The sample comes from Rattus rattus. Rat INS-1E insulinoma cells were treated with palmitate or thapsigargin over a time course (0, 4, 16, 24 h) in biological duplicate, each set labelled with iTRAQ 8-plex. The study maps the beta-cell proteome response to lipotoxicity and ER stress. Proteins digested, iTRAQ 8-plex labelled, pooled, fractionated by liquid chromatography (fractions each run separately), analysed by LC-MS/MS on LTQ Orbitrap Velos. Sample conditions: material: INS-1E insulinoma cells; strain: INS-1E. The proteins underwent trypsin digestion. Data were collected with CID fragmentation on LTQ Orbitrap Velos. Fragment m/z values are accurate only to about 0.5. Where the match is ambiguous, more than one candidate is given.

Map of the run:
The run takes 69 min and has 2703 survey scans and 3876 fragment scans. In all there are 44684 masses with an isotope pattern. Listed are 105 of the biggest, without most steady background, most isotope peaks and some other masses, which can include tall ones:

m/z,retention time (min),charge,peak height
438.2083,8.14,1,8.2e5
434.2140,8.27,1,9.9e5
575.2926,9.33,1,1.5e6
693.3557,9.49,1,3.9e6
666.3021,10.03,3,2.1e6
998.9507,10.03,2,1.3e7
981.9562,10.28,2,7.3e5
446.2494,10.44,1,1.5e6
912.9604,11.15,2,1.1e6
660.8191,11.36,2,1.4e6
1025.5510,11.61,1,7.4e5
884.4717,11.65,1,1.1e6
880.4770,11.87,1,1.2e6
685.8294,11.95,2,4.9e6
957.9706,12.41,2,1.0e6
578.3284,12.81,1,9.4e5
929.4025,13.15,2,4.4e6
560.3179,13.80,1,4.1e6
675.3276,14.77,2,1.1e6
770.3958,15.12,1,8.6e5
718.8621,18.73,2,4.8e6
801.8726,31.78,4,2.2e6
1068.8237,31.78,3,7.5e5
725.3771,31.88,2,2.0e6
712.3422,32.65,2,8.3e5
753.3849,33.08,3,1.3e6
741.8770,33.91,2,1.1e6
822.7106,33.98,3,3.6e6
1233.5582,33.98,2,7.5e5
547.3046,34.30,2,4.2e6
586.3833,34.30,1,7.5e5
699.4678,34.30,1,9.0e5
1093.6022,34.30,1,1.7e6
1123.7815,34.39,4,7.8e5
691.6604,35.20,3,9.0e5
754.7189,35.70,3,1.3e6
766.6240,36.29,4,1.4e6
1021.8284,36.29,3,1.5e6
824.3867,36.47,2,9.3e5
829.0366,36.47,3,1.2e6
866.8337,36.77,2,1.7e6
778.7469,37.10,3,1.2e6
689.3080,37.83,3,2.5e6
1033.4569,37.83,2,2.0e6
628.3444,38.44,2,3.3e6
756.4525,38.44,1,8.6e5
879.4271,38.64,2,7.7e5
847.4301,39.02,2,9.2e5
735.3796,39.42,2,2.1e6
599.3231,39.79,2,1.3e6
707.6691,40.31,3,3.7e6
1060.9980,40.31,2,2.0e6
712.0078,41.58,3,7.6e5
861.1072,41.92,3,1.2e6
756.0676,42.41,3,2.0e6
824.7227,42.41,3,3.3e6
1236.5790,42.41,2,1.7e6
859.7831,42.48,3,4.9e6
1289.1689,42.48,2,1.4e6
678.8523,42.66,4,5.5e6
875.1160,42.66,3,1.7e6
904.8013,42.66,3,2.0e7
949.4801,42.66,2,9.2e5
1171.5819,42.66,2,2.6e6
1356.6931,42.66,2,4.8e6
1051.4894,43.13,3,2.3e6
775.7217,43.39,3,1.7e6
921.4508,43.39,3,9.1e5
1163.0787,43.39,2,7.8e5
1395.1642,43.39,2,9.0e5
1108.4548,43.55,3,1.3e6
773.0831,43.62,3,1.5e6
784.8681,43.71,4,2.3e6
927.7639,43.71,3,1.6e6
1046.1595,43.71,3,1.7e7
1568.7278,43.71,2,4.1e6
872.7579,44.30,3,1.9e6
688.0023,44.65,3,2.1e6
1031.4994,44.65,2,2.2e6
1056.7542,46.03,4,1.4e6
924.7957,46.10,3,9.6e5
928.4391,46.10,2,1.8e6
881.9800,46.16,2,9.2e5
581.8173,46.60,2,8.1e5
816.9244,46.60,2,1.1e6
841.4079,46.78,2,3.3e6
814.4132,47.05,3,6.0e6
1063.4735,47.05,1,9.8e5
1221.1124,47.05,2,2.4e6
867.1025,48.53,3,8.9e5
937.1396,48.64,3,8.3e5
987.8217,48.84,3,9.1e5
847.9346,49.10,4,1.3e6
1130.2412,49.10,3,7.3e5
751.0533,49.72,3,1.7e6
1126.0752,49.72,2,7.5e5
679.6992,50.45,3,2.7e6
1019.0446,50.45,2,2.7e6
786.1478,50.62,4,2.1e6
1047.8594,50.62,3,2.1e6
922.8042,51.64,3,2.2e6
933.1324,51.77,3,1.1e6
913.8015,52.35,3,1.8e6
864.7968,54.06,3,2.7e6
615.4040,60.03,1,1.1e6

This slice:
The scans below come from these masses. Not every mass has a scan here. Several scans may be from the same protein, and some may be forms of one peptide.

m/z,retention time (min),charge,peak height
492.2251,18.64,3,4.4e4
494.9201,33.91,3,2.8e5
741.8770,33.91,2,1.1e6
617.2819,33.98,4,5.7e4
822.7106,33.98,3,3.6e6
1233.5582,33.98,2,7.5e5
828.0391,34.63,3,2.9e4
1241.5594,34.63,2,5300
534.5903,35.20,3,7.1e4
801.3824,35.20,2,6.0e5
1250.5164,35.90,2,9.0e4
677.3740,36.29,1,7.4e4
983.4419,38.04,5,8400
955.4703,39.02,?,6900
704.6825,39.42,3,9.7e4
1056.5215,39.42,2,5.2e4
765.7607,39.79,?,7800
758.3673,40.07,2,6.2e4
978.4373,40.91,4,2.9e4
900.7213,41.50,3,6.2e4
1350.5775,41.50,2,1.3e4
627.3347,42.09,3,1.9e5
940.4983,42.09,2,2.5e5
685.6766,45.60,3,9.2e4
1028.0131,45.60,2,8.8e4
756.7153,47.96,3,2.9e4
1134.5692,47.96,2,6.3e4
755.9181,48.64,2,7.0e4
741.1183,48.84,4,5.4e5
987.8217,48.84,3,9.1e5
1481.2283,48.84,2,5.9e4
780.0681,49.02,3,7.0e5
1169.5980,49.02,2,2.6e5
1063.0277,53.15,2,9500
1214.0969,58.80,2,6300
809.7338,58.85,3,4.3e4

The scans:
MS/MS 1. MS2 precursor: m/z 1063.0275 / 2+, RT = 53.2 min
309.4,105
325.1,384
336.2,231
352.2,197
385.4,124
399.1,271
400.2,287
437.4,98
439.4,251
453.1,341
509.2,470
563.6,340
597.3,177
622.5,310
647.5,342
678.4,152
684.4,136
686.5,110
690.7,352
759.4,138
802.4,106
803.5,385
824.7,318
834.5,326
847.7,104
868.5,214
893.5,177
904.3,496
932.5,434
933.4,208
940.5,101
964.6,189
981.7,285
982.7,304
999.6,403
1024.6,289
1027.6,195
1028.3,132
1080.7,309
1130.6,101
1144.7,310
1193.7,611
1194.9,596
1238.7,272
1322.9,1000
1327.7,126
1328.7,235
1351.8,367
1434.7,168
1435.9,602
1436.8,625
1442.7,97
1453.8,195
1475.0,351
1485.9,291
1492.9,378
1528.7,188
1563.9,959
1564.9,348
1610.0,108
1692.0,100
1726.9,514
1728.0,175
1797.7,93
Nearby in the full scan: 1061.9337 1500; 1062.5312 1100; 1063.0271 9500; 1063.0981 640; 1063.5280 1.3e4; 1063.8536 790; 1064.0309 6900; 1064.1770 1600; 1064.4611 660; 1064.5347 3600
ID: (itraq8)-EYSPSLVLELGAYC(cam)GY (0.99)
From: Catechol O-methyltransferase (Comt, P22734, Rattus norvegicus)
Peak assignments: 399.1 y3 | 684.4 b3 | 803.5 y7 | 868.5 b5 | 932.5 y8 | 933.4 y8 M+1 | 964.6 b6-NH3 | 981.7 b6 | 1027.6 y9-H2O | 1080.7 b7 | 1144.7 y10 | 1193.7 b8 | 1322.9 b9 | 1435.9 b10 | 1436.8 b10 M+1 | 1492.9 b11 | 1528.7 y14 | 1563.9 b12 | 1564.9 b12 M+1 | 1692.0 y15

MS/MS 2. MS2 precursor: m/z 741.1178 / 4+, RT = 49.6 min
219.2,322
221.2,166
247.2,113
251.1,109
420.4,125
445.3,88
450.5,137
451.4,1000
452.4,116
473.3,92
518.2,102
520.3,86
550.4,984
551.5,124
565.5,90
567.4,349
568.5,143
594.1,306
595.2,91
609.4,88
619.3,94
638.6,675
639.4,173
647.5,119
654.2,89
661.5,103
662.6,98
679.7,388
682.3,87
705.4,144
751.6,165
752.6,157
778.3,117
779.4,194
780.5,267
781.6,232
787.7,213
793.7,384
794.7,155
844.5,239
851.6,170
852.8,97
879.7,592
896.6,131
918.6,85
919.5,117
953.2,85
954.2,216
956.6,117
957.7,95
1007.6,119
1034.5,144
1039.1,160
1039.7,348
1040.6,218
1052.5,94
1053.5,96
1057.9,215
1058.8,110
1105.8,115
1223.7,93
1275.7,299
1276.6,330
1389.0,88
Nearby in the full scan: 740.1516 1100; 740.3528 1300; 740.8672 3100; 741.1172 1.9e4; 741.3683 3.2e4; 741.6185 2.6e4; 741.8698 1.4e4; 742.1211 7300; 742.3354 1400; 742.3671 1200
ID: (itraq8)-DFPEYTFAIADEEDYATEVK(itraq8) (0.99)
From: Protein disulfide-isomerase A4 (Pdia4, P38659, Rattus norvegicus)
Peak assignments: 420.4 b1 | 451.4 y1 | 452.4 y1 M+1 | 550.4 y2 | 551.5 y2 M+1 | 565.5 y7²⁺ | 567.4 b2 | 568.5 b2 M+1 | 638.6 b8²⁺ | 661.5 y3-H2O | 679.7 y3 | 780.5 y4 | 787.7 y11²⁺ | 793.7 b4 | 794.7 b4 M+1 | 851.6 y5 | 879.7 y13²⁺ | 953.2 y14²⁺ | 956.6 b5 | 1039.7 b6-H2O | 1040.6 b6-H2O M+1 | 1275.7 b8 | 1389.0 b9

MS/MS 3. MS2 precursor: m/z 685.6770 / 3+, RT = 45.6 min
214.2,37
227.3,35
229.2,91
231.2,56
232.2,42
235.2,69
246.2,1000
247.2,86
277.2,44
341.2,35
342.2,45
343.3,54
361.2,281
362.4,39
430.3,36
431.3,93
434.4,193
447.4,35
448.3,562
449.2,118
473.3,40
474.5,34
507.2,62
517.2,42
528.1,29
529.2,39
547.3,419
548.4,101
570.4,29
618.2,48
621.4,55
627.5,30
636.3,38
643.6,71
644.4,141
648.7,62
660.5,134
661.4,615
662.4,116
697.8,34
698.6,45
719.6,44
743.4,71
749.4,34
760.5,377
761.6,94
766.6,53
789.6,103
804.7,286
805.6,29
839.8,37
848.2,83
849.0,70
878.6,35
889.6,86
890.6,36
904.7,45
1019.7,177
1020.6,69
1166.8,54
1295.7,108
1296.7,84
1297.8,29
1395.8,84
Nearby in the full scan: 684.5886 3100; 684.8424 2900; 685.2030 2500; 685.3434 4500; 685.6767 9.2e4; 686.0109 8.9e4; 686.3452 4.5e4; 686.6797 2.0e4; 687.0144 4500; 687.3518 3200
ID: (itraq8)-ELLEDDFEVNVSDAR (0.99)
From: ESF1 homolog (Esf1, Q76MT4, Rattus norvegicus)
Peak assignments: 229.2 y2-NH3 | 246.2 y2 | 343.3 y3-H2O | 361.2 y3 | 362.4 y3 M+1 | 430.3 y4-H2O | 431.3 y4-NH3 | 434.4 b1 | 448.3 y4 | 449.2 y4 M+1 | 547.3 y5 | 548.4 y5 M+1 | 644.4 y6-NH3 | 660.5 b3 | 661.4 y6 | 662.4 y6 M+1 | 698.6 y12²⁺ | 743.4 y7-NH3 | 760.5 y7 | 789.6 b4 | 804.7 b11²⁺ | 848.2 b12²⁺ | 889.6 y8 | 890.6 y8 M+1 | 1019.7 b6 | 1020.6 b6 M+1 | 1166.8 b7 | 1295.7 b8 | 1296.7 b8 M+1 | 1395.8 y12

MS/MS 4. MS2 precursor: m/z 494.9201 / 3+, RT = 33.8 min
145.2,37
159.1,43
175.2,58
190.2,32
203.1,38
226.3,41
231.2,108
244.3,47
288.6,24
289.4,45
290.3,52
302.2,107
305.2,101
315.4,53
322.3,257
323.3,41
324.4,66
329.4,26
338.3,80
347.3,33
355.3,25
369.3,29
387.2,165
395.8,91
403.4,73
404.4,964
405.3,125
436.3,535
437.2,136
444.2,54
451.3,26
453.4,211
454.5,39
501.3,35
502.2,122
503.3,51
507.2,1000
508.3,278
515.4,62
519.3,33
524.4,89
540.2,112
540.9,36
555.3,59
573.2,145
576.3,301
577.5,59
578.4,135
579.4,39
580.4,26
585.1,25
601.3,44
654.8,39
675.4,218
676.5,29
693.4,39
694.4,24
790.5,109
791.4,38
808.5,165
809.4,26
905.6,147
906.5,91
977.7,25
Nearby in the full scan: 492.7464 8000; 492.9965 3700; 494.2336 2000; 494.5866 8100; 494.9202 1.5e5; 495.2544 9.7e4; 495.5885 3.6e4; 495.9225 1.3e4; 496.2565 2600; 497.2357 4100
ID: (itraq8)-VN(deam)GVDDAANFR (0.95)
From: Unconventional myosin-Ib (Myo1b, Q05096, Rattus norvegicus)
Peak assignments: 175.2 y1 | 305.2 y2-NH3 | 322.3 y2 | 338.3 y6-H2O²⁺ or b4²⁺ | 347.3 y6²⁺ | 395.8 b5²⁺ or y7-H2O²⁺ | 404.4 b1 | 405.3 b1 M+1 | 436.3 y3 | 437.2 y3 M+1 | 453.4 b6²⁺ | 501.3 b2-H2O | 507.2 y4 | 508.3 y4 M+1 | 515.4 b8-H2O²⁺ | 524.4 b8²⁺ | 540.2 y10²⁺ | 576.3 b3 | 577.5 b3 M+1 | 578.4 y5 | 579.4 y5 M+1 | 675.4 b4 or y6-H2O | 693.4 y6 | 790.5 b5 | 808.5 y7 | 809.4 y7 M+1 | 905.6 b6 | 906.5 b6 M+1

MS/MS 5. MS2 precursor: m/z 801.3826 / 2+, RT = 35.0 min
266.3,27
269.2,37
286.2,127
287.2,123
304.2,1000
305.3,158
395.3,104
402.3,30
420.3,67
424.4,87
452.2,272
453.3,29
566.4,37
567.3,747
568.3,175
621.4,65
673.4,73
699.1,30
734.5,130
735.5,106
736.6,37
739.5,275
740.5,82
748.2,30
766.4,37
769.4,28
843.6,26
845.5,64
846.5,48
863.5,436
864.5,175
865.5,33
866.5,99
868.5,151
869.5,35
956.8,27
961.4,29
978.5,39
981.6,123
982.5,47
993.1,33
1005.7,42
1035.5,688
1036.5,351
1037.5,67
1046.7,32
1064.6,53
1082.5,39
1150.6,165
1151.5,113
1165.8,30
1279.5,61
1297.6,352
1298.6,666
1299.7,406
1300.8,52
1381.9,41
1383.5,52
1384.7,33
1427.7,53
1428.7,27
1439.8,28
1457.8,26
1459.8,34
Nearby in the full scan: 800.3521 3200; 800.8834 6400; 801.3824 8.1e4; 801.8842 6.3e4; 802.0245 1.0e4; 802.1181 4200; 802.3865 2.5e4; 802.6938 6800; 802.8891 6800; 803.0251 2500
ID: (itraq8)-FDGDELTTDER (0.99)
From: Zinc finger ZZ-type and EF-hand domain containing 1 (Zzef1, D3ZG78, Rattus norvegicus)
Peak assignments: 286.2 y2-H2O | 304.2 y2 | 402.3 y3-NH3 | 424.4 a1 | 452.2 b1 | 453.3 b1 M+1 | 567.3 b2 | 568.3 b2 M+1 | 621.4 y5 | 734.5 y6 | 739.5 b4 | 740.5 b4 M+1 | 845.5 y7-H2O | 863.5 y7 | 864.5 y7 M+1 | 868.5 b5 | 869.5 b5 M+1 | 961.4 y8-NH3 | 978.5 y8 | 981.6 b6 | 982.5 b6 M+1 | 1035.5 y9 | 1036.5 y9 M+1 | 1064.6 b7-H2O | 1082.5 b7 | 1150.6 y10 | 1151.5 y10 M+1 | 1165.8 b8-H2O | 1298.6 b9 | 1299.7 b9 M+1 | 1427.7 b10 | 1428.7 b10 M+1

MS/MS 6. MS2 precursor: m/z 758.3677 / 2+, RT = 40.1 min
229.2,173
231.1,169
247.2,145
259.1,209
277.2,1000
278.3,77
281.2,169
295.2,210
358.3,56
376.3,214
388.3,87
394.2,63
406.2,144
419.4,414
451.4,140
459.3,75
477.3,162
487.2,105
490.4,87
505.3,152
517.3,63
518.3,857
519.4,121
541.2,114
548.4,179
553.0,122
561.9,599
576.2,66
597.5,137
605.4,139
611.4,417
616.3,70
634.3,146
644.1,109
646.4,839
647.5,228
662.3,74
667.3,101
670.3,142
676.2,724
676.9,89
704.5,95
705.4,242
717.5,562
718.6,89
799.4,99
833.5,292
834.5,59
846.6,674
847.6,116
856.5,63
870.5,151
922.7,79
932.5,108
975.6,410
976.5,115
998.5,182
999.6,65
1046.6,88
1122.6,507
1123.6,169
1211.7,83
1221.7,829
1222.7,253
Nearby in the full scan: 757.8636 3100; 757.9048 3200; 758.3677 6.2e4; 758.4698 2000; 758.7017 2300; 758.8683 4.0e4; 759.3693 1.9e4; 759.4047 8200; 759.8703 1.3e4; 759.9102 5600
ID: (itraq8)-NVQAEEM(ox)VEF (0.99)
From: ATP synthase F(1) complex subunit alpha, mitochondrial (Atp5f1a, P15999, Rattus norvegicus)
Peak assignments: 277.2 y2-H2O | 295.2 y2 | 376.3 y3-H2O | 394.2 y3 | 419.4 b1 | 490.4 a2 | 518.3 b2 | 519.4 b2 M+1 | 541.2 y4 | 646.4 b3 | 647.5 b3 M+1 | 670.3 y5 | 717.5 b4 | 718.6 b4 M+1 | 799.4 y6 | 846.6 b5 | 847.6 b5 M+1 | 870.5 y7 | 975.6 b6 | 976.5 b6 M+1 | 998.5 y8 | 999.6 y8 M+1 | 1122.6 b7 | 1123.6 b7 M+1 | 1221.7 b8 | 1222.7 b8 M+1

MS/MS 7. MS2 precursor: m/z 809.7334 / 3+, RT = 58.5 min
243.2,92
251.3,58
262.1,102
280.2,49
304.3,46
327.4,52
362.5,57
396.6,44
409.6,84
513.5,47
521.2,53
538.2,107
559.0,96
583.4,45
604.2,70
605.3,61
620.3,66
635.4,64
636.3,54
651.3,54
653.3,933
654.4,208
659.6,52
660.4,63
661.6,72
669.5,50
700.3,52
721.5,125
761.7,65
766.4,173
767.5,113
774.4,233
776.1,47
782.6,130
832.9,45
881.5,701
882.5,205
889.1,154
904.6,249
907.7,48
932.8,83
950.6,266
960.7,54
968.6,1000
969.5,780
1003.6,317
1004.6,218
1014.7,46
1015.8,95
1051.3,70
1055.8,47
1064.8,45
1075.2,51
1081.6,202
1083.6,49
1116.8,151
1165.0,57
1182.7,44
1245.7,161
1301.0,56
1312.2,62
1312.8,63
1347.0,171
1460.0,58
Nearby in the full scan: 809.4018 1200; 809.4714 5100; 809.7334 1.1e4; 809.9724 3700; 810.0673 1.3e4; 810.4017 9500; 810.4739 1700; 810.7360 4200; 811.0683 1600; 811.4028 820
ID: (itraq8)-GQAVEDVLETLSDIDEM(ox)SR (0.99)
From: Integrator complex subunit 1 (Ints1, F1M8D7, Rattus norvegicus)
Peak assignments: 262.1 y2 | 327.4 y5²⁺ | 362.5 b1 | 538.2 y4 | 559.0 b8²⁺ | 635.4 y5-H2O | 653.3 y5 | 654.4 y5 M+1 | 660.4 b4 | 721.5 b11-H2O²⁺ | 766.4 y6 | 881.5 y7 | 882.5 y7 M+1 | 904.6 b6 | 960.7 y17-H2O²⁺ | 968.6 y8 | 1003.6 b7 | 1004.6 b7 M+1 | 1081.6 y9 | 1083.6 b17²⁺ | 1116.8 b8 | 1182.7 y10 | 1245.7 b9 | 1460.0 b11

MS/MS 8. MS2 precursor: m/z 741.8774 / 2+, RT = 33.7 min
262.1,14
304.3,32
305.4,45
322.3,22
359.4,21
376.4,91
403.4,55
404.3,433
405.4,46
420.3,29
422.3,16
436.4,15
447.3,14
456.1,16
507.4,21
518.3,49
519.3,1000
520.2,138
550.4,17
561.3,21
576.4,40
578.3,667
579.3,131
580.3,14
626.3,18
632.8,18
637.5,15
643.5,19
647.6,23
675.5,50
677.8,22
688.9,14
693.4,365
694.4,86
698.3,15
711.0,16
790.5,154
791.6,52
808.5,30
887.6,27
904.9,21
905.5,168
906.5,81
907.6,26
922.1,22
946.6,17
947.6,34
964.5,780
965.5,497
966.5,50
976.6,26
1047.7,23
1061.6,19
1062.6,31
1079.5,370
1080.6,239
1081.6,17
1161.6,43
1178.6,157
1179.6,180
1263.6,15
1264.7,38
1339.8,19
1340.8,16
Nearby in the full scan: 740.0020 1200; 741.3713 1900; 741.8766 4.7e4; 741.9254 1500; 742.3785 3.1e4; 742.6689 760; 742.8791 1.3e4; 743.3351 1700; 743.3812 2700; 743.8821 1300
The same neutral mass as scan 4, at another charge and at about the same time. Recurring here: scan 4's b3, b5, b6, y2, y4, y5, y6 and y7.
ID: (itraq8)-VN(deam)GVDDAANFR (0.99)
From: Unconventional myosin-Ib (Myo1b, Q05096, Rattus norvegicus)
Peak assignments: 304.3 y2-H2O | 322.3 y2 | 376.4 a1 | 404.3 b1 | 405.4 b1 M+1 | 507.4 y4 | 519.3 b2 | 520.2 b2 M+1 | 561.3 y5-NH3 | 576.4 b3 | 578.3 y5 | 579.3 y5 M+1 | 647.6 a4 | 675.5 b4 | 693.4 y6 | 694.4 y6 M+1 | 790.5 b5 | 791.6 b5 M+1 | 808.5 y7 | 887.6 b6-H2O | 905.5 b6 | 906.5 b6 M+1 | 947.6 y9-NH3 | 964.5 y9 | 965.5 y9 M+1 | 976.6 b7 | 1047.7 b8 | 1062.6 y10-NH3 | 1079.5 y10 | 1080.6 y10 M+1 | 1161.6 b9

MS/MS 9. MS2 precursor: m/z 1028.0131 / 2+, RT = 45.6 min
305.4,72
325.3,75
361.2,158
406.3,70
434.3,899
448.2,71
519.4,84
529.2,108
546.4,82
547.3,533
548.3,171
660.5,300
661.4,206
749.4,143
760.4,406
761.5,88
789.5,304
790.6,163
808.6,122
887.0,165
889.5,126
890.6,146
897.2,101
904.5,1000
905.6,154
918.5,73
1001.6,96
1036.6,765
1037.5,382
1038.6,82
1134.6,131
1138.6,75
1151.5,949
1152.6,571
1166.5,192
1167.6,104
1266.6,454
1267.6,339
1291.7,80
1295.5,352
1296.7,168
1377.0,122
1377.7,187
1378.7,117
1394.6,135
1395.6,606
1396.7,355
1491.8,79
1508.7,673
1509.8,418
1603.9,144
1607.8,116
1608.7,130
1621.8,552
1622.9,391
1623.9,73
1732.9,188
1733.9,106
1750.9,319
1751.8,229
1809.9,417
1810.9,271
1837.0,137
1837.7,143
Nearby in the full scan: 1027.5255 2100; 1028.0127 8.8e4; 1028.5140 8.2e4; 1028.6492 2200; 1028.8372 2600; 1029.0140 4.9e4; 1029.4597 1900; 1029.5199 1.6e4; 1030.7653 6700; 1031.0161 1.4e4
Same neutral mass as scan 3, at another charge and at about the same time. Recurring here: scan 3's b4, b7, b8, y3, y4, y7, y8 and y12.
ID: (itraq8)-ELLEDDFEVNVSDAR (0.99)
From: ESF1 homolog (Esf1, Q76MT4, Rattus norvegicus)
Peak assignments: 361.2 y3 | 406.3 a1 | 434.3 b1 | 448.2 y4 | 519.4 a2 | 547.3 y5 or b2 | 660.5 b3 | 760.4 y7 | 789.5 b4 | 790.6 b4 M+1 | 889.5 y8 | 904.5 b5 | 905.6 b5 M+1 | 1001.6 b6-H2O | 1036.6 y9 | 1037.5 y9 M+1 | 1134.6 y10-NH3 | 1138.6 a7 | 1151.5 y10 | 1152.6 y10 M+1 | 1166.5 b7 | 1167.6 b7 M+1 | 1266.6 y11 | 1267.6 y11 M+1 | 1295.5 b8 | 1296.7 b8 M+1 | 1377.7 y12-H2O or b9-NH3 | 1394.6 b9 | 1395.6 y12 | 1396.7 y12 M+1 | 1508.7 y13 | 1509.8 y13 M+1 | 1607.8 b11 | 1608.7 b11 M+1 | 1621.8 y14 | 1622.9 y14 M+1 | 1809.9 b13 | 1810.9 b13 M+1

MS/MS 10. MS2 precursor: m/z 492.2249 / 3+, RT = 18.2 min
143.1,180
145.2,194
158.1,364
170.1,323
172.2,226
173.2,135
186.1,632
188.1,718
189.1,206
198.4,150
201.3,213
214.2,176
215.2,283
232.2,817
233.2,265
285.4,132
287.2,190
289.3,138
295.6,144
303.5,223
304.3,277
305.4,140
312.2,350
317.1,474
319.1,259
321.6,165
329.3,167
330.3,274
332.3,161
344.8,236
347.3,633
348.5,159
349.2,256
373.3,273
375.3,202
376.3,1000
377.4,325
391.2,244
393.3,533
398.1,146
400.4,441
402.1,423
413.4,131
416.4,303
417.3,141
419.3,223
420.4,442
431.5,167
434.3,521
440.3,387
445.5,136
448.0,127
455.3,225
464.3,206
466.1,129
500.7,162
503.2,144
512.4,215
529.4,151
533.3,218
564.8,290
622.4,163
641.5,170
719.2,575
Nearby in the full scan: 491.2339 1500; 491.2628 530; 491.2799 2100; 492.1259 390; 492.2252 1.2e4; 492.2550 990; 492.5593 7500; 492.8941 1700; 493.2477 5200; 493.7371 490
ID: no peptide assigned

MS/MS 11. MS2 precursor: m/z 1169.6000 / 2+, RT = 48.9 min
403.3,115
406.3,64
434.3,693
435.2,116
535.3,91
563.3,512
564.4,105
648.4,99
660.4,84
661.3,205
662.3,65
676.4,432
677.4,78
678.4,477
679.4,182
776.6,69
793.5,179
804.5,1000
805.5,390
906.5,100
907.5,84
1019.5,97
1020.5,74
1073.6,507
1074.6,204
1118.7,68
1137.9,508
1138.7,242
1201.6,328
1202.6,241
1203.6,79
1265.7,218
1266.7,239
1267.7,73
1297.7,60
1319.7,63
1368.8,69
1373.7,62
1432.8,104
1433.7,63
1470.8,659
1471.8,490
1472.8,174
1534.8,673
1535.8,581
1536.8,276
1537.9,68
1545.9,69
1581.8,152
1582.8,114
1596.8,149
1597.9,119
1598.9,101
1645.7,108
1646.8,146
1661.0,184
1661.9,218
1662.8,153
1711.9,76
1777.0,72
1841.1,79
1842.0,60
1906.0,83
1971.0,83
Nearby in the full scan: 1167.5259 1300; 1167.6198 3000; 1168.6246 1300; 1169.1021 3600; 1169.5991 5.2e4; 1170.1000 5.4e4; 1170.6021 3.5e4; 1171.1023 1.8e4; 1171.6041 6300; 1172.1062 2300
ID: (itraq8)-EEIQPGDM(ox)VIIDQFIDR (0.99)
From: S-methyl-5'-thioadenosine phosphorylase (Mtap, A0A0G2K583, Rattus norvegicus)
Peak assignments: 403.3 y3 | 406.3 a1 | 434.3 b1 | 435.2 b1 M+1 | 535.3 a2 | 563.3 b2 | 564.4 b2 M+1 | 648.4 a3 | 660.4 y5-H2O | 661.3 y5-NH3 | 662.3 y5-NH3 M+1 | 676.4 b3 | 677.4 b3 M+1 | 678.4 y5 | 679.4 y5 M+1 | 776.6 a4 | 793.5 y6 | 804.5 b4 | 805.5 b4 M+1 | 906.5 y7 | 1019.5 y8 | 1020.5 y8 M+1 | 1073.6 b7 | 1074.6 b7 M+1 | 1118.7 y9 | 1265.7 y10 | 1319.7 b9 | 1432.8 b10 | 1433.7 b10 M+1 | 1534.8 y13 | 1535.8 y13 M+1 | 1545.9 b11 | 1645.7 y14-NH3 | 1661.0 b12 | 1661.9 b12 M+1 | 1662.8 y14

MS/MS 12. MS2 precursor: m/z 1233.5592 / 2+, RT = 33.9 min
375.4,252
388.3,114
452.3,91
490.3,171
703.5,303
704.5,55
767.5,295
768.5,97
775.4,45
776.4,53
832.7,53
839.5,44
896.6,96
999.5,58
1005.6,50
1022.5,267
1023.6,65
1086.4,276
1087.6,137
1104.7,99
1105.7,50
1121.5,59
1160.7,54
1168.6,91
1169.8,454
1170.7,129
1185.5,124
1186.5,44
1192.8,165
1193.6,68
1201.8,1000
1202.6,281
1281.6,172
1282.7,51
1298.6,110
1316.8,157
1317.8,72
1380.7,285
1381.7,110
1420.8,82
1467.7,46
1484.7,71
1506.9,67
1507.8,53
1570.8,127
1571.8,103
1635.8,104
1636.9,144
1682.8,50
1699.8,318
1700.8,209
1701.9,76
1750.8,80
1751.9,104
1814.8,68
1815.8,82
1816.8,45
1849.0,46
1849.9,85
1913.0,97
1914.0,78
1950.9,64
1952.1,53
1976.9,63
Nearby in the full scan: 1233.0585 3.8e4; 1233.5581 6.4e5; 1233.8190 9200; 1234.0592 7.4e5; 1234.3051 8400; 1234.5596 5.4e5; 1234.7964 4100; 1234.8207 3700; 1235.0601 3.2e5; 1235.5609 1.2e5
ID: (itraq8)-M(ox)TVDESGQLVSC(cam)SM(ox)DDTVR (0.99)
From: WD repeat-containing protein 1 (Wdr1, Q5RKI0, Rattus norvegicus)
Peak assignments: 375.4 y3 | 452.3 b1 | 490.3 y4 | 767.5 b4 | 768.5 b4 M+1 | 839.5 y7 | 896.6 b5 | 999.5 y8 | 1022.5 b7-H2O | 1023.6 b7-H2O M+1 | 1086.4 y9 | 1087.6 y9 M+1 | 1168.6 b8 | 1185.5 y10 | 1186.5 y10 M+1 | 1281.6 b9 | 1282.7 b9 M+1 | 1298.6 y11 | 1380.7 b10 | 1381.7 b10 M+1 | 1467.7 b11 | 1570.8 y14 | 1571.8 y14 M+1 | 1682.8 y15-NH3 | 1699.8 y15 | 1700.8 y15 M+1 | 1814.8 y16 | 1815.8 y16 M+1 | 1976.9 b15

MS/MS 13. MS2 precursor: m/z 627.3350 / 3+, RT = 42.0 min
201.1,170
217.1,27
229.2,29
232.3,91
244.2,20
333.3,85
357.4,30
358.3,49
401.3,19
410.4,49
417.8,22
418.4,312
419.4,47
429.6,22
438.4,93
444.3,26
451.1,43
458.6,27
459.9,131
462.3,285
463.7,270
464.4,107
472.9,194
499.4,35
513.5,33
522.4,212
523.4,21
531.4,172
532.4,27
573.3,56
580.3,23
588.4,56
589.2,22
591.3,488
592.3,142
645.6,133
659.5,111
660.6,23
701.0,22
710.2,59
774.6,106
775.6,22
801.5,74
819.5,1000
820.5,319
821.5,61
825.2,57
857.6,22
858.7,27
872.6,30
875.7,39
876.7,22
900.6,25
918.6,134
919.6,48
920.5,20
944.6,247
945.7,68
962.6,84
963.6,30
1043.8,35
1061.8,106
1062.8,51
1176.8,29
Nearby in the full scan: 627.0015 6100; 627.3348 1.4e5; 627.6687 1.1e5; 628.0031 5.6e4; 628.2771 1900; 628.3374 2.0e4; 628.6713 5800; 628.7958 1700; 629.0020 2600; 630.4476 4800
ID: (itraq8)-ILGADTSVDLEETGR (0.99)
From: ATP synthase F(1) complex subunit alpha, mitochondrial (Atp5f1a, P15999, Rattus norvegicus)
Peak assignments: 232.3 y2 | 333.3 y3 | 410.4 y7²⁺ | 418.4 b1 | 419.4 b1 M+1 | 438.4 b6²⁺ | 444.3 y4-H2O | 459.9 y8²⁺ | 462.3 y4 | 472.9 b7-H2O²⁺ | 513.5 b2-H2O | 522.4 b8-H2O²⁺ | 531.4 b2 or b8²⁺ | 573.3 y5-H2O | 588.4 b3 | 591.3 y5 | 592.3 y5 M+1 | 645.6 b10²⁺ | 659.5 b4 | 660.6 b4 M+1 | 701.0 b11-H2O²⁺ | 710.2 b11²⁺ | 774.6 b5 or b12²⁺ | 819.5 y7 | 820.5 y7 M+1 | 825.2 b13²⁺ | 857.6 b6-H2O | 875.7 b6 | 876.7 b6 M+1 | 918.6 y8 | 919.6 y8 M+1 | 944.6 b7-H2O | 945.7 b7-H2O M+1 | 962.6 b7 | 963.6 b7 M+1 | 1061.8 b8 | 1062.8 b8 M+1 | 1176.8 b9

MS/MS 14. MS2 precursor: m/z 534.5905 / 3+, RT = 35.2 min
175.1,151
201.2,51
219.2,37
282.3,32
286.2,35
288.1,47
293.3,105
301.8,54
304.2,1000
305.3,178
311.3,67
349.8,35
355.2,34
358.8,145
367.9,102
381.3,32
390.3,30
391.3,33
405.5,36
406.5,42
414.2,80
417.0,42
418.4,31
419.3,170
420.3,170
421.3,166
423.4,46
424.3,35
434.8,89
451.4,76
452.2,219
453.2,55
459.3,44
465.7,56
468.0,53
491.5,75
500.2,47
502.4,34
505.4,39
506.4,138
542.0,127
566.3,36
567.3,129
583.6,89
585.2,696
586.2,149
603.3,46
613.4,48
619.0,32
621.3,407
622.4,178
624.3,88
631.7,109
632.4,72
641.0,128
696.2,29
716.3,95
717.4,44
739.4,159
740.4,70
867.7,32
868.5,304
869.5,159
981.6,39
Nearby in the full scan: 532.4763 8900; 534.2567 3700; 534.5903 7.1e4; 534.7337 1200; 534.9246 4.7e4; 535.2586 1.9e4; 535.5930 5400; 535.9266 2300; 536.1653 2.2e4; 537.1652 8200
Same neutral mass as scan 5, in a different charge state and at about the same time. Recurring here: scan 5's b1, b2, b4, b5, b6, y2 and y5.
ID: (itraq8)-FDGDELTTDER (0.99)
From: Zinc finger ZZ-type and EF-hand domain containing 1 (Zzef1, D3ZG78, Rattus norvegicus)
Peak assignments: 175.1 y1 | 286.2 y2-H2O | 304.2 y2 | 311.3 y5²⁺ | 358.8 y6-H2O²⁺ | 367.9 y6²⁺ | 419.3 y3 | 434.8 b5²⁺ | 452.2 b1 | 453.2 b1 M+1 | 542.0 b7²⁺ | 567.3 b2 | 583.6 b8-H2O²⁺ | 603.3 y5-H2O | 621.3 y5 | 622.4 y5 M+1 | 624.3 b3 | 641.0 b9-H2O²⁺ | 716.3 y6-H2O | 739.4 b4 | 740.4 b4 M+1 | 868.5 b5 | 869.5 b5 M+1 | 981.6 b6

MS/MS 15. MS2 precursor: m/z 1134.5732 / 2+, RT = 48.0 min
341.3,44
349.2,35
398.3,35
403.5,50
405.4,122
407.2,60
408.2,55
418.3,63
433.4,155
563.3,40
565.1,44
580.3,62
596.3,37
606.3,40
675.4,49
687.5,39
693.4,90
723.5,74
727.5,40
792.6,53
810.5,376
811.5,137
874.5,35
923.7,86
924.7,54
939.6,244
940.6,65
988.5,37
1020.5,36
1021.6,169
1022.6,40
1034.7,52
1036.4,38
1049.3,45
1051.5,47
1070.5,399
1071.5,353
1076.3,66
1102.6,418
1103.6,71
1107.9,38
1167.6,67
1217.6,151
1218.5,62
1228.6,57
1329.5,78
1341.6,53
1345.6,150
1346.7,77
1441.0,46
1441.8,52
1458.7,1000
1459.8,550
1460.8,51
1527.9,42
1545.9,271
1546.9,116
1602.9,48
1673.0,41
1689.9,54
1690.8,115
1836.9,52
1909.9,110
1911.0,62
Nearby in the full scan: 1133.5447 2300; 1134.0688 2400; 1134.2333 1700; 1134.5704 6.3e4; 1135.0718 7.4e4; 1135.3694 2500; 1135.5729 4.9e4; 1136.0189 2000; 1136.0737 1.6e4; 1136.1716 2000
ID: (itraq8)-QYTIEYDQISGSGYQLV (0.99)
From: Palmitoyltransferase ZDHHC17 (Zdhhc17, E9PTT0, Rattus norvegicus)
Peak assignments: 341.3 y3-H2O | 405.4 a1 | 433.4 b1 | 596.3 b2 | 723.5 y7 | 792.6 b4-H2O | 810.5 y8 or b4 | 923.7 y9 | 924.7 y9 M+1 | 939.6 b5 | 940.6 b5 M+1 | 1034.7 y10-NH3 | 1051.5 y10 | 1102.6 b6 | 1103.6 b6 M+1 | 1217.6 b7 | 1218.5 b7 M+1 | 1329.5 y12 | 1345.6 b8 | 1346.7 b8 M+1 | 1458.7 y13 | 1459.8 y13 M+1 | 1527.9 b10-H2O | 1545.9 b10 | 1546.9 b10 M+1 | 1602.9 b11 | 1689.9 b12 | 1909.9 b14 | 1911.0 b14 M+1

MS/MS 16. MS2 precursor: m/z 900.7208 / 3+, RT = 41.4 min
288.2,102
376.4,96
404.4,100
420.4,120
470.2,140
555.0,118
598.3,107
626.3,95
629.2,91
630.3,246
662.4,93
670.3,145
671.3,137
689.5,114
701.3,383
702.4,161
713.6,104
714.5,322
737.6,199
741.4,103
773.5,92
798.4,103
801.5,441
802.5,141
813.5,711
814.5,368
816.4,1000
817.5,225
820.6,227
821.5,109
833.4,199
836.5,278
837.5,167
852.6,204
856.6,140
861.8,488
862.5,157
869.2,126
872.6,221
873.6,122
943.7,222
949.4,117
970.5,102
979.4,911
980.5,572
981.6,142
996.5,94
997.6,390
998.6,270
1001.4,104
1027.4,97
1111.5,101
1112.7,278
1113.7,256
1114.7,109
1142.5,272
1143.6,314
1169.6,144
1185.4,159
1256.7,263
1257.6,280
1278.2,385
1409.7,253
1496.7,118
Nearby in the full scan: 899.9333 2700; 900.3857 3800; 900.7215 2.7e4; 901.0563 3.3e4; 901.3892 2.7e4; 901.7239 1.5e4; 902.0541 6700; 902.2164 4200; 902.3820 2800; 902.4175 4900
ID: (itraq8)-DM(ox)FVALDGSSTNYYDAC(cam)HGEGA (0.99)
From: 2-phosphoxylose phosphatase 1 (Pxylp1, Q66H78, Rattus norvegicus)
Peak assignments: 420.4 b1 | 470.2 y5 | 630.3 y6 | 701.3 y7 | 702.4 y7 M+1 | 714.5 b3 | 813.5 b4 | 814.5 b4 M+1 | 816.4 y8 | 817.5 y8 M+1 | 852.6 y16²⁺ or b13-H2O²⁺ | 861.8 b13²⁺ | 979.4 y9 | 980.5 y9 M+1 | 997.6 b6 | 998.6 b6 M+1 | 1112.7 b7 | 1142.5 y10 | 1169.6 b8 | 1256.7 b9

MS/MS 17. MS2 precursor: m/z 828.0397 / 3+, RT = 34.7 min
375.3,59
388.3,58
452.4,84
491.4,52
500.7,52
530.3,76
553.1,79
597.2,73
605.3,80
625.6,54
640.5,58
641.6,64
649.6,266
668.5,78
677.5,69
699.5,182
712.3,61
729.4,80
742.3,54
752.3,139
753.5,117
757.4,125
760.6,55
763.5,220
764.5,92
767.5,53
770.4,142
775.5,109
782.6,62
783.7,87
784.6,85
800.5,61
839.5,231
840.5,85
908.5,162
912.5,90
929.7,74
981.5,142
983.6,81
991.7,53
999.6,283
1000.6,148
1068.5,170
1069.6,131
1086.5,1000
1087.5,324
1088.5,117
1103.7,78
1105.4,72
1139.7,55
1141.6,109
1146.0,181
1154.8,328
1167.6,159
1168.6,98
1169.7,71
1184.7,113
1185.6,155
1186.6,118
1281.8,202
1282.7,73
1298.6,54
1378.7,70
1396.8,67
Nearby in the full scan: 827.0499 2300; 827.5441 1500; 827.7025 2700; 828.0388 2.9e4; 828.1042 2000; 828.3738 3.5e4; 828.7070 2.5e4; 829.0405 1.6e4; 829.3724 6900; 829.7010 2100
Against scan 12, this peptide measures about 15.99 Da heavier. Recurring here: that scan's y3, y7, y9, y10 and y11. Shifted by that mass: scan 12's b5 to 912.5, b8 to 1184.7, b10 to 1396.8.
ID: (itraq8)-M(diox)TVDESGQLVSC(cam)SM(ox)DDTVR (0.85)
From: WD repeat-containing protein 1 (Wdr1, Q5RKI0, Rattus norvegicus)
Peak assignments: 375.3 y3 | 605.3 y5 | 649.6 b9²⁺ | 668.5 b3 | 752.3 y6 | 839.5 y7 | 840.5 y7 M+1 | 912.5 b5 | 981.5 b6-H2O or y8-H2O | 999.6 y8 or b6 | 1086.5 y9 | 1087.5 y9 M+1 | 1154.8 b18²⁺ | 1167.6 b8-NH3 or y10-H2O | 1184.7 b8 | 1185.6 y10 | 1186.6 y10 M+1 | 1298.6 y11 | 1378.7 b10-H2O | 1396.8 b10

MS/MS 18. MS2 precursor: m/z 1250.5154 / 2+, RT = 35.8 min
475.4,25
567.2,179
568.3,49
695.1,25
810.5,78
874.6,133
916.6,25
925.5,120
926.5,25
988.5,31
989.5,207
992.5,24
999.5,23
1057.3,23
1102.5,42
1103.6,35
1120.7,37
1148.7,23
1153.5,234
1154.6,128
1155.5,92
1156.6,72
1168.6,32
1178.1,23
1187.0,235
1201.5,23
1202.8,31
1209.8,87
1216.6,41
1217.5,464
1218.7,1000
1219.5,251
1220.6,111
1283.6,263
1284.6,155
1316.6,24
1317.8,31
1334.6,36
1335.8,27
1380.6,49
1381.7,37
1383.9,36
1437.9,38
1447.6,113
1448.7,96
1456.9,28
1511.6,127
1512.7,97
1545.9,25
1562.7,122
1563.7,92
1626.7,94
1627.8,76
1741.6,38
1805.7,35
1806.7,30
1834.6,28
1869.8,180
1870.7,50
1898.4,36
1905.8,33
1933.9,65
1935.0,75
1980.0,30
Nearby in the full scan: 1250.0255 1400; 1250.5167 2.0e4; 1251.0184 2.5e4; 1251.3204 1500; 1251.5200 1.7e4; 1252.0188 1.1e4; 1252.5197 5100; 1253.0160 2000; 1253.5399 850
ID: (itraq8)-SM(ox)GYDDLDYGMM(diox)SDYGTAR (0.20) / (itraq8)-SM(ox)GYDDLDYGM(diox)MSDYGTAR (0.20)
The fragments leave the site open.
From: Catenin delta 1 (Ctnnd1, A0ABK0LIE1, Rattus norvegicus), if the peptide is right
Peak assignments (first sequence): 567.2 y5 | 874.6 b5 | 989.5 b6 | 1217.5 b8 | 1283.6 y11 | 1284.6 y11 M+1 | 1437.9 b10 | 1511.6 y13 | 1512.7 y13 M+1 | 1626.7 y14 | 1627.8 y14 M+1 | 1741.6 y15 | 1905.8 a14 | 1933.9 b14 | 1935.0 b14 M+1

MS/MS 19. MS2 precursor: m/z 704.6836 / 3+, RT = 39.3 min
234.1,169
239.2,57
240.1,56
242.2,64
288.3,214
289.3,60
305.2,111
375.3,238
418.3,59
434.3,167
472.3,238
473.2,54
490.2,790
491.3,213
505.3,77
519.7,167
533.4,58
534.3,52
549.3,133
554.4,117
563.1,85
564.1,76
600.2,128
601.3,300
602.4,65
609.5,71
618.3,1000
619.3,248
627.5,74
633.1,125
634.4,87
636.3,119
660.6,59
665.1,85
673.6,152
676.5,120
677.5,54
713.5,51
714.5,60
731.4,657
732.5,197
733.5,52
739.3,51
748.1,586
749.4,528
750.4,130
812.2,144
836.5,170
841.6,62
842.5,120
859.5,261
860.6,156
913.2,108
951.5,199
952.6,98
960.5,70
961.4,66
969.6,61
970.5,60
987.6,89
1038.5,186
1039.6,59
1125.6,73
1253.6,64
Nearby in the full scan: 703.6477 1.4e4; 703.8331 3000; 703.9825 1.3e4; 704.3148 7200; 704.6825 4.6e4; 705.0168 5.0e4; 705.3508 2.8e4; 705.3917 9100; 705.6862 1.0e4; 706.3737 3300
ID: (itraq8)-EDSLSDSSQQLQDSLR (0.99)
From: ELKS/RAB6-interacting/CAST family member 1 (Erc1, A0A8I6GKZ4, Rattus norvegicus)
Peak assignments: 288.3 y2 | 375.3 y3 | 434.3 b1 | 472.3 y4-H2O | 473.2 y4-H2O M+1 | 490.2 y4 | 491.3 y4 M+1 | 519.7 b7²⁺ | 549.3 b2 | 554.4 b8-H2O²⁺ | 601.3 y5-NH3 | 602.4 y5-NH3 M+1 | 618.3 y5 | 619.3 y5 M+1 | 627.5 b9²⁺ | 636.3 b3 | 673.6 y12-H2O²⁺ | 714.5 y6-NH3 | 731.4 y6 | 732.5 y6 M+1 | 748.1 b11²⁺ | 749.4 b4 | 750.4 b4 M+1 | 812.2 b12²⁺ | 836.5 b5 | 842.5 y7-NH3 | 859.5 y7 | 860.6 y7 M+1 | 913.2 b14²⁺ | 951.5 b6 | 952.6 b6 M+1 | 960.5 b15-H2O²⁺ | 987.6 y8 | 1038.5 b7 | 1039.6 b7 M+1 | 1125.6 b8 | 1253.6 b9

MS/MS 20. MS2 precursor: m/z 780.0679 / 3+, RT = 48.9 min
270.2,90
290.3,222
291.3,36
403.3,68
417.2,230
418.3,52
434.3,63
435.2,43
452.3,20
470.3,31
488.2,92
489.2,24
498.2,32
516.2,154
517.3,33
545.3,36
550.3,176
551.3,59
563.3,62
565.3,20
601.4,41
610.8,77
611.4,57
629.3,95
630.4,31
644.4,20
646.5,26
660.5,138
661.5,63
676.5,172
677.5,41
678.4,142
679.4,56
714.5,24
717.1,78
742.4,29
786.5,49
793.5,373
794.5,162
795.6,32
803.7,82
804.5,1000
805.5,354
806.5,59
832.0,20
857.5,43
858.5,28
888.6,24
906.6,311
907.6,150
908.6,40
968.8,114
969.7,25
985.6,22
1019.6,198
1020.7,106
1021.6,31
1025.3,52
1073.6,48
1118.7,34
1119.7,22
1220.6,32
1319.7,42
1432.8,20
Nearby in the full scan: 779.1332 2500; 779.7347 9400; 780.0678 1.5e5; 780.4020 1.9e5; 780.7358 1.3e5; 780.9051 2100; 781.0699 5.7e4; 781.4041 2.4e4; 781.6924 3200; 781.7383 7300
The same neutral mass as scan 11, in a different charge state and at about the same time. Shared peaks include scan 11's b9, b10, y3, y5, y6, y7, y8 and y9.
ID: (itraq8)-EEIQPGDM(ox)VIIDQFIDR (0.99)
From: S-methyl-5'-thioadenosine phosphorylase (Mtap, A0A0G2K583, Rattus norvegicus)
Peak assignments: 290.3 y2 | 403.3 y3 | 434.3 b1 | 545.3 b2-H2O | 550.3 y4 | 551.3 y4 M+1 | 563.3 b2 | 610.8 b8²⁺ | 660.5 b9²⁺ or y5-H2O | 676.5 b3 | 677.5 b3 M+1 | 678.4 y5 | 679.4 y5 M+1 | 717.1 b10²⁺ | 786.5 b4-H2O | 793.5 y6 | 794.5 y6 M+1 | 804.5 b4 | 805.5 b4 M+1 | 906.6 y7 | 907.6 y7 M+1 | 968.8 b14²⁺ | 1019.6 y8 | 1020.7 y8 M+1 | 1025.3 b15²⁺ | 1073.6 b7 | 1118.7 y9 | 1119.7 y9 M+1 | 1220.6 b8 | 1319.7 b9 | 1432.8 b10

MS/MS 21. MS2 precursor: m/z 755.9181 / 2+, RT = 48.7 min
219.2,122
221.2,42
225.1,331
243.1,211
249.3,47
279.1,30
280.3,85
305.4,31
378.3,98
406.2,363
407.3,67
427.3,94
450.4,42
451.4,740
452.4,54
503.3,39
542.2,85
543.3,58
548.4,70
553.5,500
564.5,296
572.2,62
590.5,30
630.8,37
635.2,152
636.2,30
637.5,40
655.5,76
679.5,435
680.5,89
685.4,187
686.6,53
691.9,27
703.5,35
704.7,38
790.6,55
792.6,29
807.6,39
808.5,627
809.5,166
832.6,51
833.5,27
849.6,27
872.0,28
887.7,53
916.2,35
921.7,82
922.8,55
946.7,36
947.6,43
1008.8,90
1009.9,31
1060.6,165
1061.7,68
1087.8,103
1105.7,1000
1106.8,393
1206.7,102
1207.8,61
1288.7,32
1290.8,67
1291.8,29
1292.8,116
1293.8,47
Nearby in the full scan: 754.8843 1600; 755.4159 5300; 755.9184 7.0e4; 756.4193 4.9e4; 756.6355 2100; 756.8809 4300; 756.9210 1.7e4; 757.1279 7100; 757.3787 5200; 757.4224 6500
ID: (ac)-SLYPSLEDLK(itraq8) (0.99)
From: Syntenin-1 (Sdcbp, Q9JI92, Rattus norvegicus)
Peak assignments: 225.1 b2-H2O | 243.1 b2 | 378.3 a3 | 406.2 b3 | 407.3 b3 M+1 | 451.4 y1 | 452.4 y1 M+1 | 503.3 b4 | 553.5 y7²⁺ | 564.5 y2 | 590.5 b5 | 635.2 y8²⁺ | 679.5 y3 | 680.5 y3 M+1 | 685.4 b6-H2O | 686.6 b6-H2O M+1 | 703.5 b6 | 790.6 y4-H2O | 808.5 y4 | 809.5 y4 M+1 | 832.6 b7 | 833.5 b7 M+1 | 921.7 y5 | 922.8 y5 M+1 | 947.6 b8 | 1008.8 y6 | 1009.9 y6 M+1 | 1060.6 b9 | 1061.7 b9 M+1 | 1087.8 y7-H2O | 1105.7 y7 | 1106.8 y7 M+1

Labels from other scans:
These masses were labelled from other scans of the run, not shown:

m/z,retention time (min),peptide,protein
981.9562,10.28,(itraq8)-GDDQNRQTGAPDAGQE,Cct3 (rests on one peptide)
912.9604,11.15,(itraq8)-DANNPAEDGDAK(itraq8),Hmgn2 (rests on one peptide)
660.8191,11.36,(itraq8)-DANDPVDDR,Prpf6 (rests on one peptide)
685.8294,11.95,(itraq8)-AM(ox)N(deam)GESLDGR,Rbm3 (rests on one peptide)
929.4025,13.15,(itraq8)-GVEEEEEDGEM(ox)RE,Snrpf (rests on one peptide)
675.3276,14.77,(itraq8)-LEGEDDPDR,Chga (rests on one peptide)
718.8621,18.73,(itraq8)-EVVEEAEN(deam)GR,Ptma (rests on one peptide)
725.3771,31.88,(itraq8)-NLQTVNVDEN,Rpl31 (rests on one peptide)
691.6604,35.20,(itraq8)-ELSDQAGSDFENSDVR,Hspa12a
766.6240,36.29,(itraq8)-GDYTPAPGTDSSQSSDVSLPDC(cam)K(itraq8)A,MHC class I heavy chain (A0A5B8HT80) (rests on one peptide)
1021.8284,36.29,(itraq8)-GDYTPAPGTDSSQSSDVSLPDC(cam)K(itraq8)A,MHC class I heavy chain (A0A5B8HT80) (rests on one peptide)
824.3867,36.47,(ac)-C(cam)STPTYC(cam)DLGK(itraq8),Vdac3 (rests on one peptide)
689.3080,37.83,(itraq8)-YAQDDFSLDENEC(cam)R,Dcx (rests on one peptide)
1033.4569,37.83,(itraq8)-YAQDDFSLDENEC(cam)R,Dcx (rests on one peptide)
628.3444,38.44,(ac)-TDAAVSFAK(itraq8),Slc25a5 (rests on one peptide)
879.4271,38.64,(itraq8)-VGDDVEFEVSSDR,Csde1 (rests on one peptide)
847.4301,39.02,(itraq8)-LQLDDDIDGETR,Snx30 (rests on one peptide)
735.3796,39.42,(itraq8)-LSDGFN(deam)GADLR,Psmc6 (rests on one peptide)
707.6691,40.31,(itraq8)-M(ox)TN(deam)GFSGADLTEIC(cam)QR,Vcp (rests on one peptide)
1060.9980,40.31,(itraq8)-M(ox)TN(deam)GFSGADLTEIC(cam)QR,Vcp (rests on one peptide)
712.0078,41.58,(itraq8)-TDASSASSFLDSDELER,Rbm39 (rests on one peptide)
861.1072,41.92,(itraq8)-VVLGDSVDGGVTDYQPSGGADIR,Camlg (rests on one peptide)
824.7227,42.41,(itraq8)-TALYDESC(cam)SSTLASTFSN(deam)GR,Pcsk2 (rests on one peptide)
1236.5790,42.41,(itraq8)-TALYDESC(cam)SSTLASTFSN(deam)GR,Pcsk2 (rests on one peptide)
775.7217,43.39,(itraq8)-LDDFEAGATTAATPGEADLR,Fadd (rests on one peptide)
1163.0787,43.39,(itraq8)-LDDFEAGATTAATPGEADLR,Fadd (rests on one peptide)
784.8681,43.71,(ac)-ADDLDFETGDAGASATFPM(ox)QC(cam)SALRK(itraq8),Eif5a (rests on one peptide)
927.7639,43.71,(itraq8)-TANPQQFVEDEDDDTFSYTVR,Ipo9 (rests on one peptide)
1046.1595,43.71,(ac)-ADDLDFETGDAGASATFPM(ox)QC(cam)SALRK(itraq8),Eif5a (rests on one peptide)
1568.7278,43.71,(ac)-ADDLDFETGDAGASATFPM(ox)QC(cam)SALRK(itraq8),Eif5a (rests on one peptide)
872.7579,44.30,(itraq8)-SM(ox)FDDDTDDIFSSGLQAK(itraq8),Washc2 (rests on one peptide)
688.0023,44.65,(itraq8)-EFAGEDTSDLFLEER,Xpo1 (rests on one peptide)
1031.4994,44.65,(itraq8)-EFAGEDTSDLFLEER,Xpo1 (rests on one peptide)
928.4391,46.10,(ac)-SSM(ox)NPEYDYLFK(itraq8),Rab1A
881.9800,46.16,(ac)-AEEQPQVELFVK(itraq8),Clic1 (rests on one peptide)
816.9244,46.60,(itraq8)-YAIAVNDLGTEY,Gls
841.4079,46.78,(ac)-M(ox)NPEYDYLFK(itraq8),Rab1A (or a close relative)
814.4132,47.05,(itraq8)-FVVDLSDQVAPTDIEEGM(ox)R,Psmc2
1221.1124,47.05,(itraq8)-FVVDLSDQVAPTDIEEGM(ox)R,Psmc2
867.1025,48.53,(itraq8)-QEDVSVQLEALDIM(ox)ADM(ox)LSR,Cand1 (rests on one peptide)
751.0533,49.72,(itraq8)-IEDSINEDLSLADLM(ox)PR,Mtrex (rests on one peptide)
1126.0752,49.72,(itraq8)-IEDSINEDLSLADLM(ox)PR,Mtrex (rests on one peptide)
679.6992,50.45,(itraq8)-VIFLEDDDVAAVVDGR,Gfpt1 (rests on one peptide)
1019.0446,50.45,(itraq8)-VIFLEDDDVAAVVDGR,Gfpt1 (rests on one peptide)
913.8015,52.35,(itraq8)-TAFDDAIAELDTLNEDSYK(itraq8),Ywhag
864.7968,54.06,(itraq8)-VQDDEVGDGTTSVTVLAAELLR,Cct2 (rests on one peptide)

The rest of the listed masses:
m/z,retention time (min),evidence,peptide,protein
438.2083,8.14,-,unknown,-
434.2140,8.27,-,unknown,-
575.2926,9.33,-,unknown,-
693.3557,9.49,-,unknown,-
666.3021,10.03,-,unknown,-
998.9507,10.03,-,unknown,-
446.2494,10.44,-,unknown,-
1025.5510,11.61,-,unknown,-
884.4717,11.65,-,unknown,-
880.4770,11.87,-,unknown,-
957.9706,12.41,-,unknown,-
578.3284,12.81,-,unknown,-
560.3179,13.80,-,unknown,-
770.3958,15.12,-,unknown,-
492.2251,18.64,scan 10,unknown,-
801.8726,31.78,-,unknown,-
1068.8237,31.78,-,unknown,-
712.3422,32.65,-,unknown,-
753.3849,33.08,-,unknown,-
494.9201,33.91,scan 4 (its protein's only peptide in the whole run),(itraq8)-VN(deam)GVDDAANFR,Myo1b (rests on one peptide)
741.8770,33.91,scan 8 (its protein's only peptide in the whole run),(itraq8)-VN(deam)GVDDAANFR,Myo1b (rests on one peptide)
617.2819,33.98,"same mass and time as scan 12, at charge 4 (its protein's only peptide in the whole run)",(itraq8)-M(ox)TVDESGQLVSC(cam)SM(ox)DDTVR,Wdr1 (rests on one peptide)
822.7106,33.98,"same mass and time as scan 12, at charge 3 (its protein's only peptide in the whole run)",(itraq8)-M(ox)TVDESGQLVSC(cam)SM(ox)DDTVR,Wdr1 (rests on one peptide)
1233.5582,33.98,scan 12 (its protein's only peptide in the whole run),(itraq8)-M(ox)TVDESGQLVSC(cam)SM(ox)DDTVR,Wdr1 (rests on one peptide)
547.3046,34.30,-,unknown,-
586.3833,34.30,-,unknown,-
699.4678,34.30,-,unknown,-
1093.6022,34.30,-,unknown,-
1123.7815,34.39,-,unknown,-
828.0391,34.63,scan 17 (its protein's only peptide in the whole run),(itraq8)-M(diox)TVDESGQLVSC(cam)SM(ox)DDTVR,Wdr1 (rests on one peptide)
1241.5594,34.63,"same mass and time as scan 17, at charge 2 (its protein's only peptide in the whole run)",(itraq8)-M(diox)TVDESGQLVSC(cam)SM(ox)DDTVR,Wdr1 (rests on one peptide)
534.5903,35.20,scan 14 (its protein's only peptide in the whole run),(itraq8)-FDGDELTTDER,Zzef1 (rests on one peptide)
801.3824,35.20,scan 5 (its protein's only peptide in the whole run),(itraq8)-FDGDELTTDER,Zzef1 (rests on one peptide)
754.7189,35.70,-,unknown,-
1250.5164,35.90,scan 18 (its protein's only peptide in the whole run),(itraq8)-SM(ox)GYDDLDYGMM(diox)SDYGTAR (only a guess),"Ctnnd1, if the peptide is right (rests on one peptide)"
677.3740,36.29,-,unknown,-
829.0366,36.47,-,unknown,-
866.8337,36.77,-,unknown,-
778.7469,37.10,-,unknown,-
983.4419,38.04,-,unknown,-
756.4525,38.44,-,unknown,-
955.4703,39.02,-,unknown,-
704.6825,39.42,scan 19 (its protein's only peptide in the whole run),(itraq8)-EDSLSDSSQQLQDSLR,Erc1 (rests on one peptide)
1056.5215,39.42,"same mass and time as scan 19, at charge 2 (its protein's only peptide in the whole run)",(itraq8)-EDSLSDSSQQLQDSLR,Erc1 (rests on one peptide)
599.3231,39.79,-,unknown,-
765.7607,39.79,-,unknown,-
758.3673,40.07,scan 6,(itraq8)-NVQAEEM(ox)VEF,Atp5f1a
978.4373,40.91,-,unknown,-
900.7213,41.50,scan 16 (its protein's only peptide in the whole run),(itraq8)-DM(ox)FVALDGSSTNYYDAC(cam)HGEGA,Pxylp1 (rests on one peptide)
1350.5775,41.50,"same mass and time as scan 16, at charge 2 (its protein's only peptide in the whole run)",(itraq8)-DM(ox)FVALDGSSTNYYDAC(cam)HGEGA,Pxylp1 (rests on one peptide)
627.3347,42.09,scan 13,(itraq8)-ILGADTSVDLEETGR,Atp5f1a
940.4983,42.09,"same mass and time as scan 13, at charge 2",(itraq8)-ILGADTSVDLEETGR,Atp5f1a
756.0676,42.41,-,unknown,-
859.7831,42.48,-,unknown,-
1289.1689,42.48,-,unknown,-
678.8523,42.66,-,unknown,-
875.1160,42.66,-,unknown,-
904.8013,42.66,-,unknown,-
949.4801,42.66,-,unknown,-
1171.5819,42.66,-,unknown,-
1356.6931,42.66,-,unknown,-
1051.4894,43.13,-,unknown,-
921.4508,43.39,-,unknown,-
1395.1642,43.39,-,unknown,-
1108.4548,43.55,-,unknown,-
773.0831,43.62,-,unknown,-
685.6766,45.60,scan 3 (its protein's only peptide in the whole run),(itraq8)-ELLEDDFEVNVSDAR,Esf1 (rests on one peptide)
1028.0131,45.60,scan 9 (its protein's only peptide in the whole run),(itraq8)-ELLEDDFEVNVSDAR,Esf1 (rests on one peptide)
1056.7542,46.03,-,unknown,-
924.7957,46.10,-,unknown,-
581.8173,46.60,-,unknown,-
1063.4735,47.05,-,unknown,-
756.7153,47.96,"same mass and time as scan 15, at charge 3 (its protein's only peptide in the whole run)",(itraq8)-QYTIEYDQISGSGYQLV,Zdhhc17 (rests on one peptide)
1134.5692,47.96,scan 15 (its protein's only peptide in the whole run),(itraq8)-QYTIEYDQISGSGYQLV,Zdhhc17 (rests on one peptide)
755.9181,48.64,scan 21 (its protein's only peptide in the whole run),(ac)-SLYPSLEDLK(itraq8),Sdcbp (rests on one peptide)
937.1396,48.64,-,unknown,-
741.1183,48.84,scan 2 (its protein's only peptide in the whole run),(itraq8)-DFPEYTFAIADEEDYATEVK(itraq8),Pdia4 (rests on one peptide)
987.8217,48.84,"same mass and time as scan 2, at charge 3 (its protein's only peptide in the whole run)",(itraq8)-DFPEYTFAIADEEDYATEVK(itraq8),Pdia4 (rests on one peptide)
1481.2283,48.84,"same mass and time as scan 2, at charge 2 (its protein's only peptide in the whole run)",(itraq8)-DFPEYTFAIADEEDYATEVK(itraq8),Pdia4 (rests on one peptide)
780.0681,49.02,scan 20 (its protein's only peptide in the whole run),(itraq8)-EEIQPGDM(ox)VIIDQFIDR,Mtap (rests on one peptide)
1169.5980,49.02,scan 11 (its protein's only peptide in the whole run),(itraq8)-EEIQPGDM(ox)VIIDQFIDR,Mtap (rests on one peptide)
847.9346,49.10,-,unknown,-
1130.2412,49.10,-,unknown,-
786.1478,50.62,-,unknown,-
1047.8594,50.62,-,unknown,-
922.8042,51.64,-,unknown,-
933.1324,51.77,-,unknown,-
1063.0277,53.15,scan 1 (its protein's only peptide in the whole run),(itraq8)-EYSPSLVLELGAYC(cam)GY,Comt (rests on one peptide)
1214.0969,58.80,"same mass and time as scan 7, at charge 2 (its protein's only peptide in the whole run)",(itraq8)-GQAVEDVLETLSDIDEM(ox)SR,Ints1 (rests on one peptide)
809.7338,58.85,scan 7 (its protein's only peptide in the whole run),(itraq8)-GQAVEDVLETLSDIDEM(ox)SR,Ints1 (rests on one peptide)
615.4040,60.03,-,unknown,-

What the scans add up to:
- Scans 6 and 13: 2 peptides of ATP synthase F(1) complex subunit alpha, mitochondrial (Atp5f1a, P15999, Rattus norvegicus). These scans cover residues 59-73 and 89-98 of its 553 residues.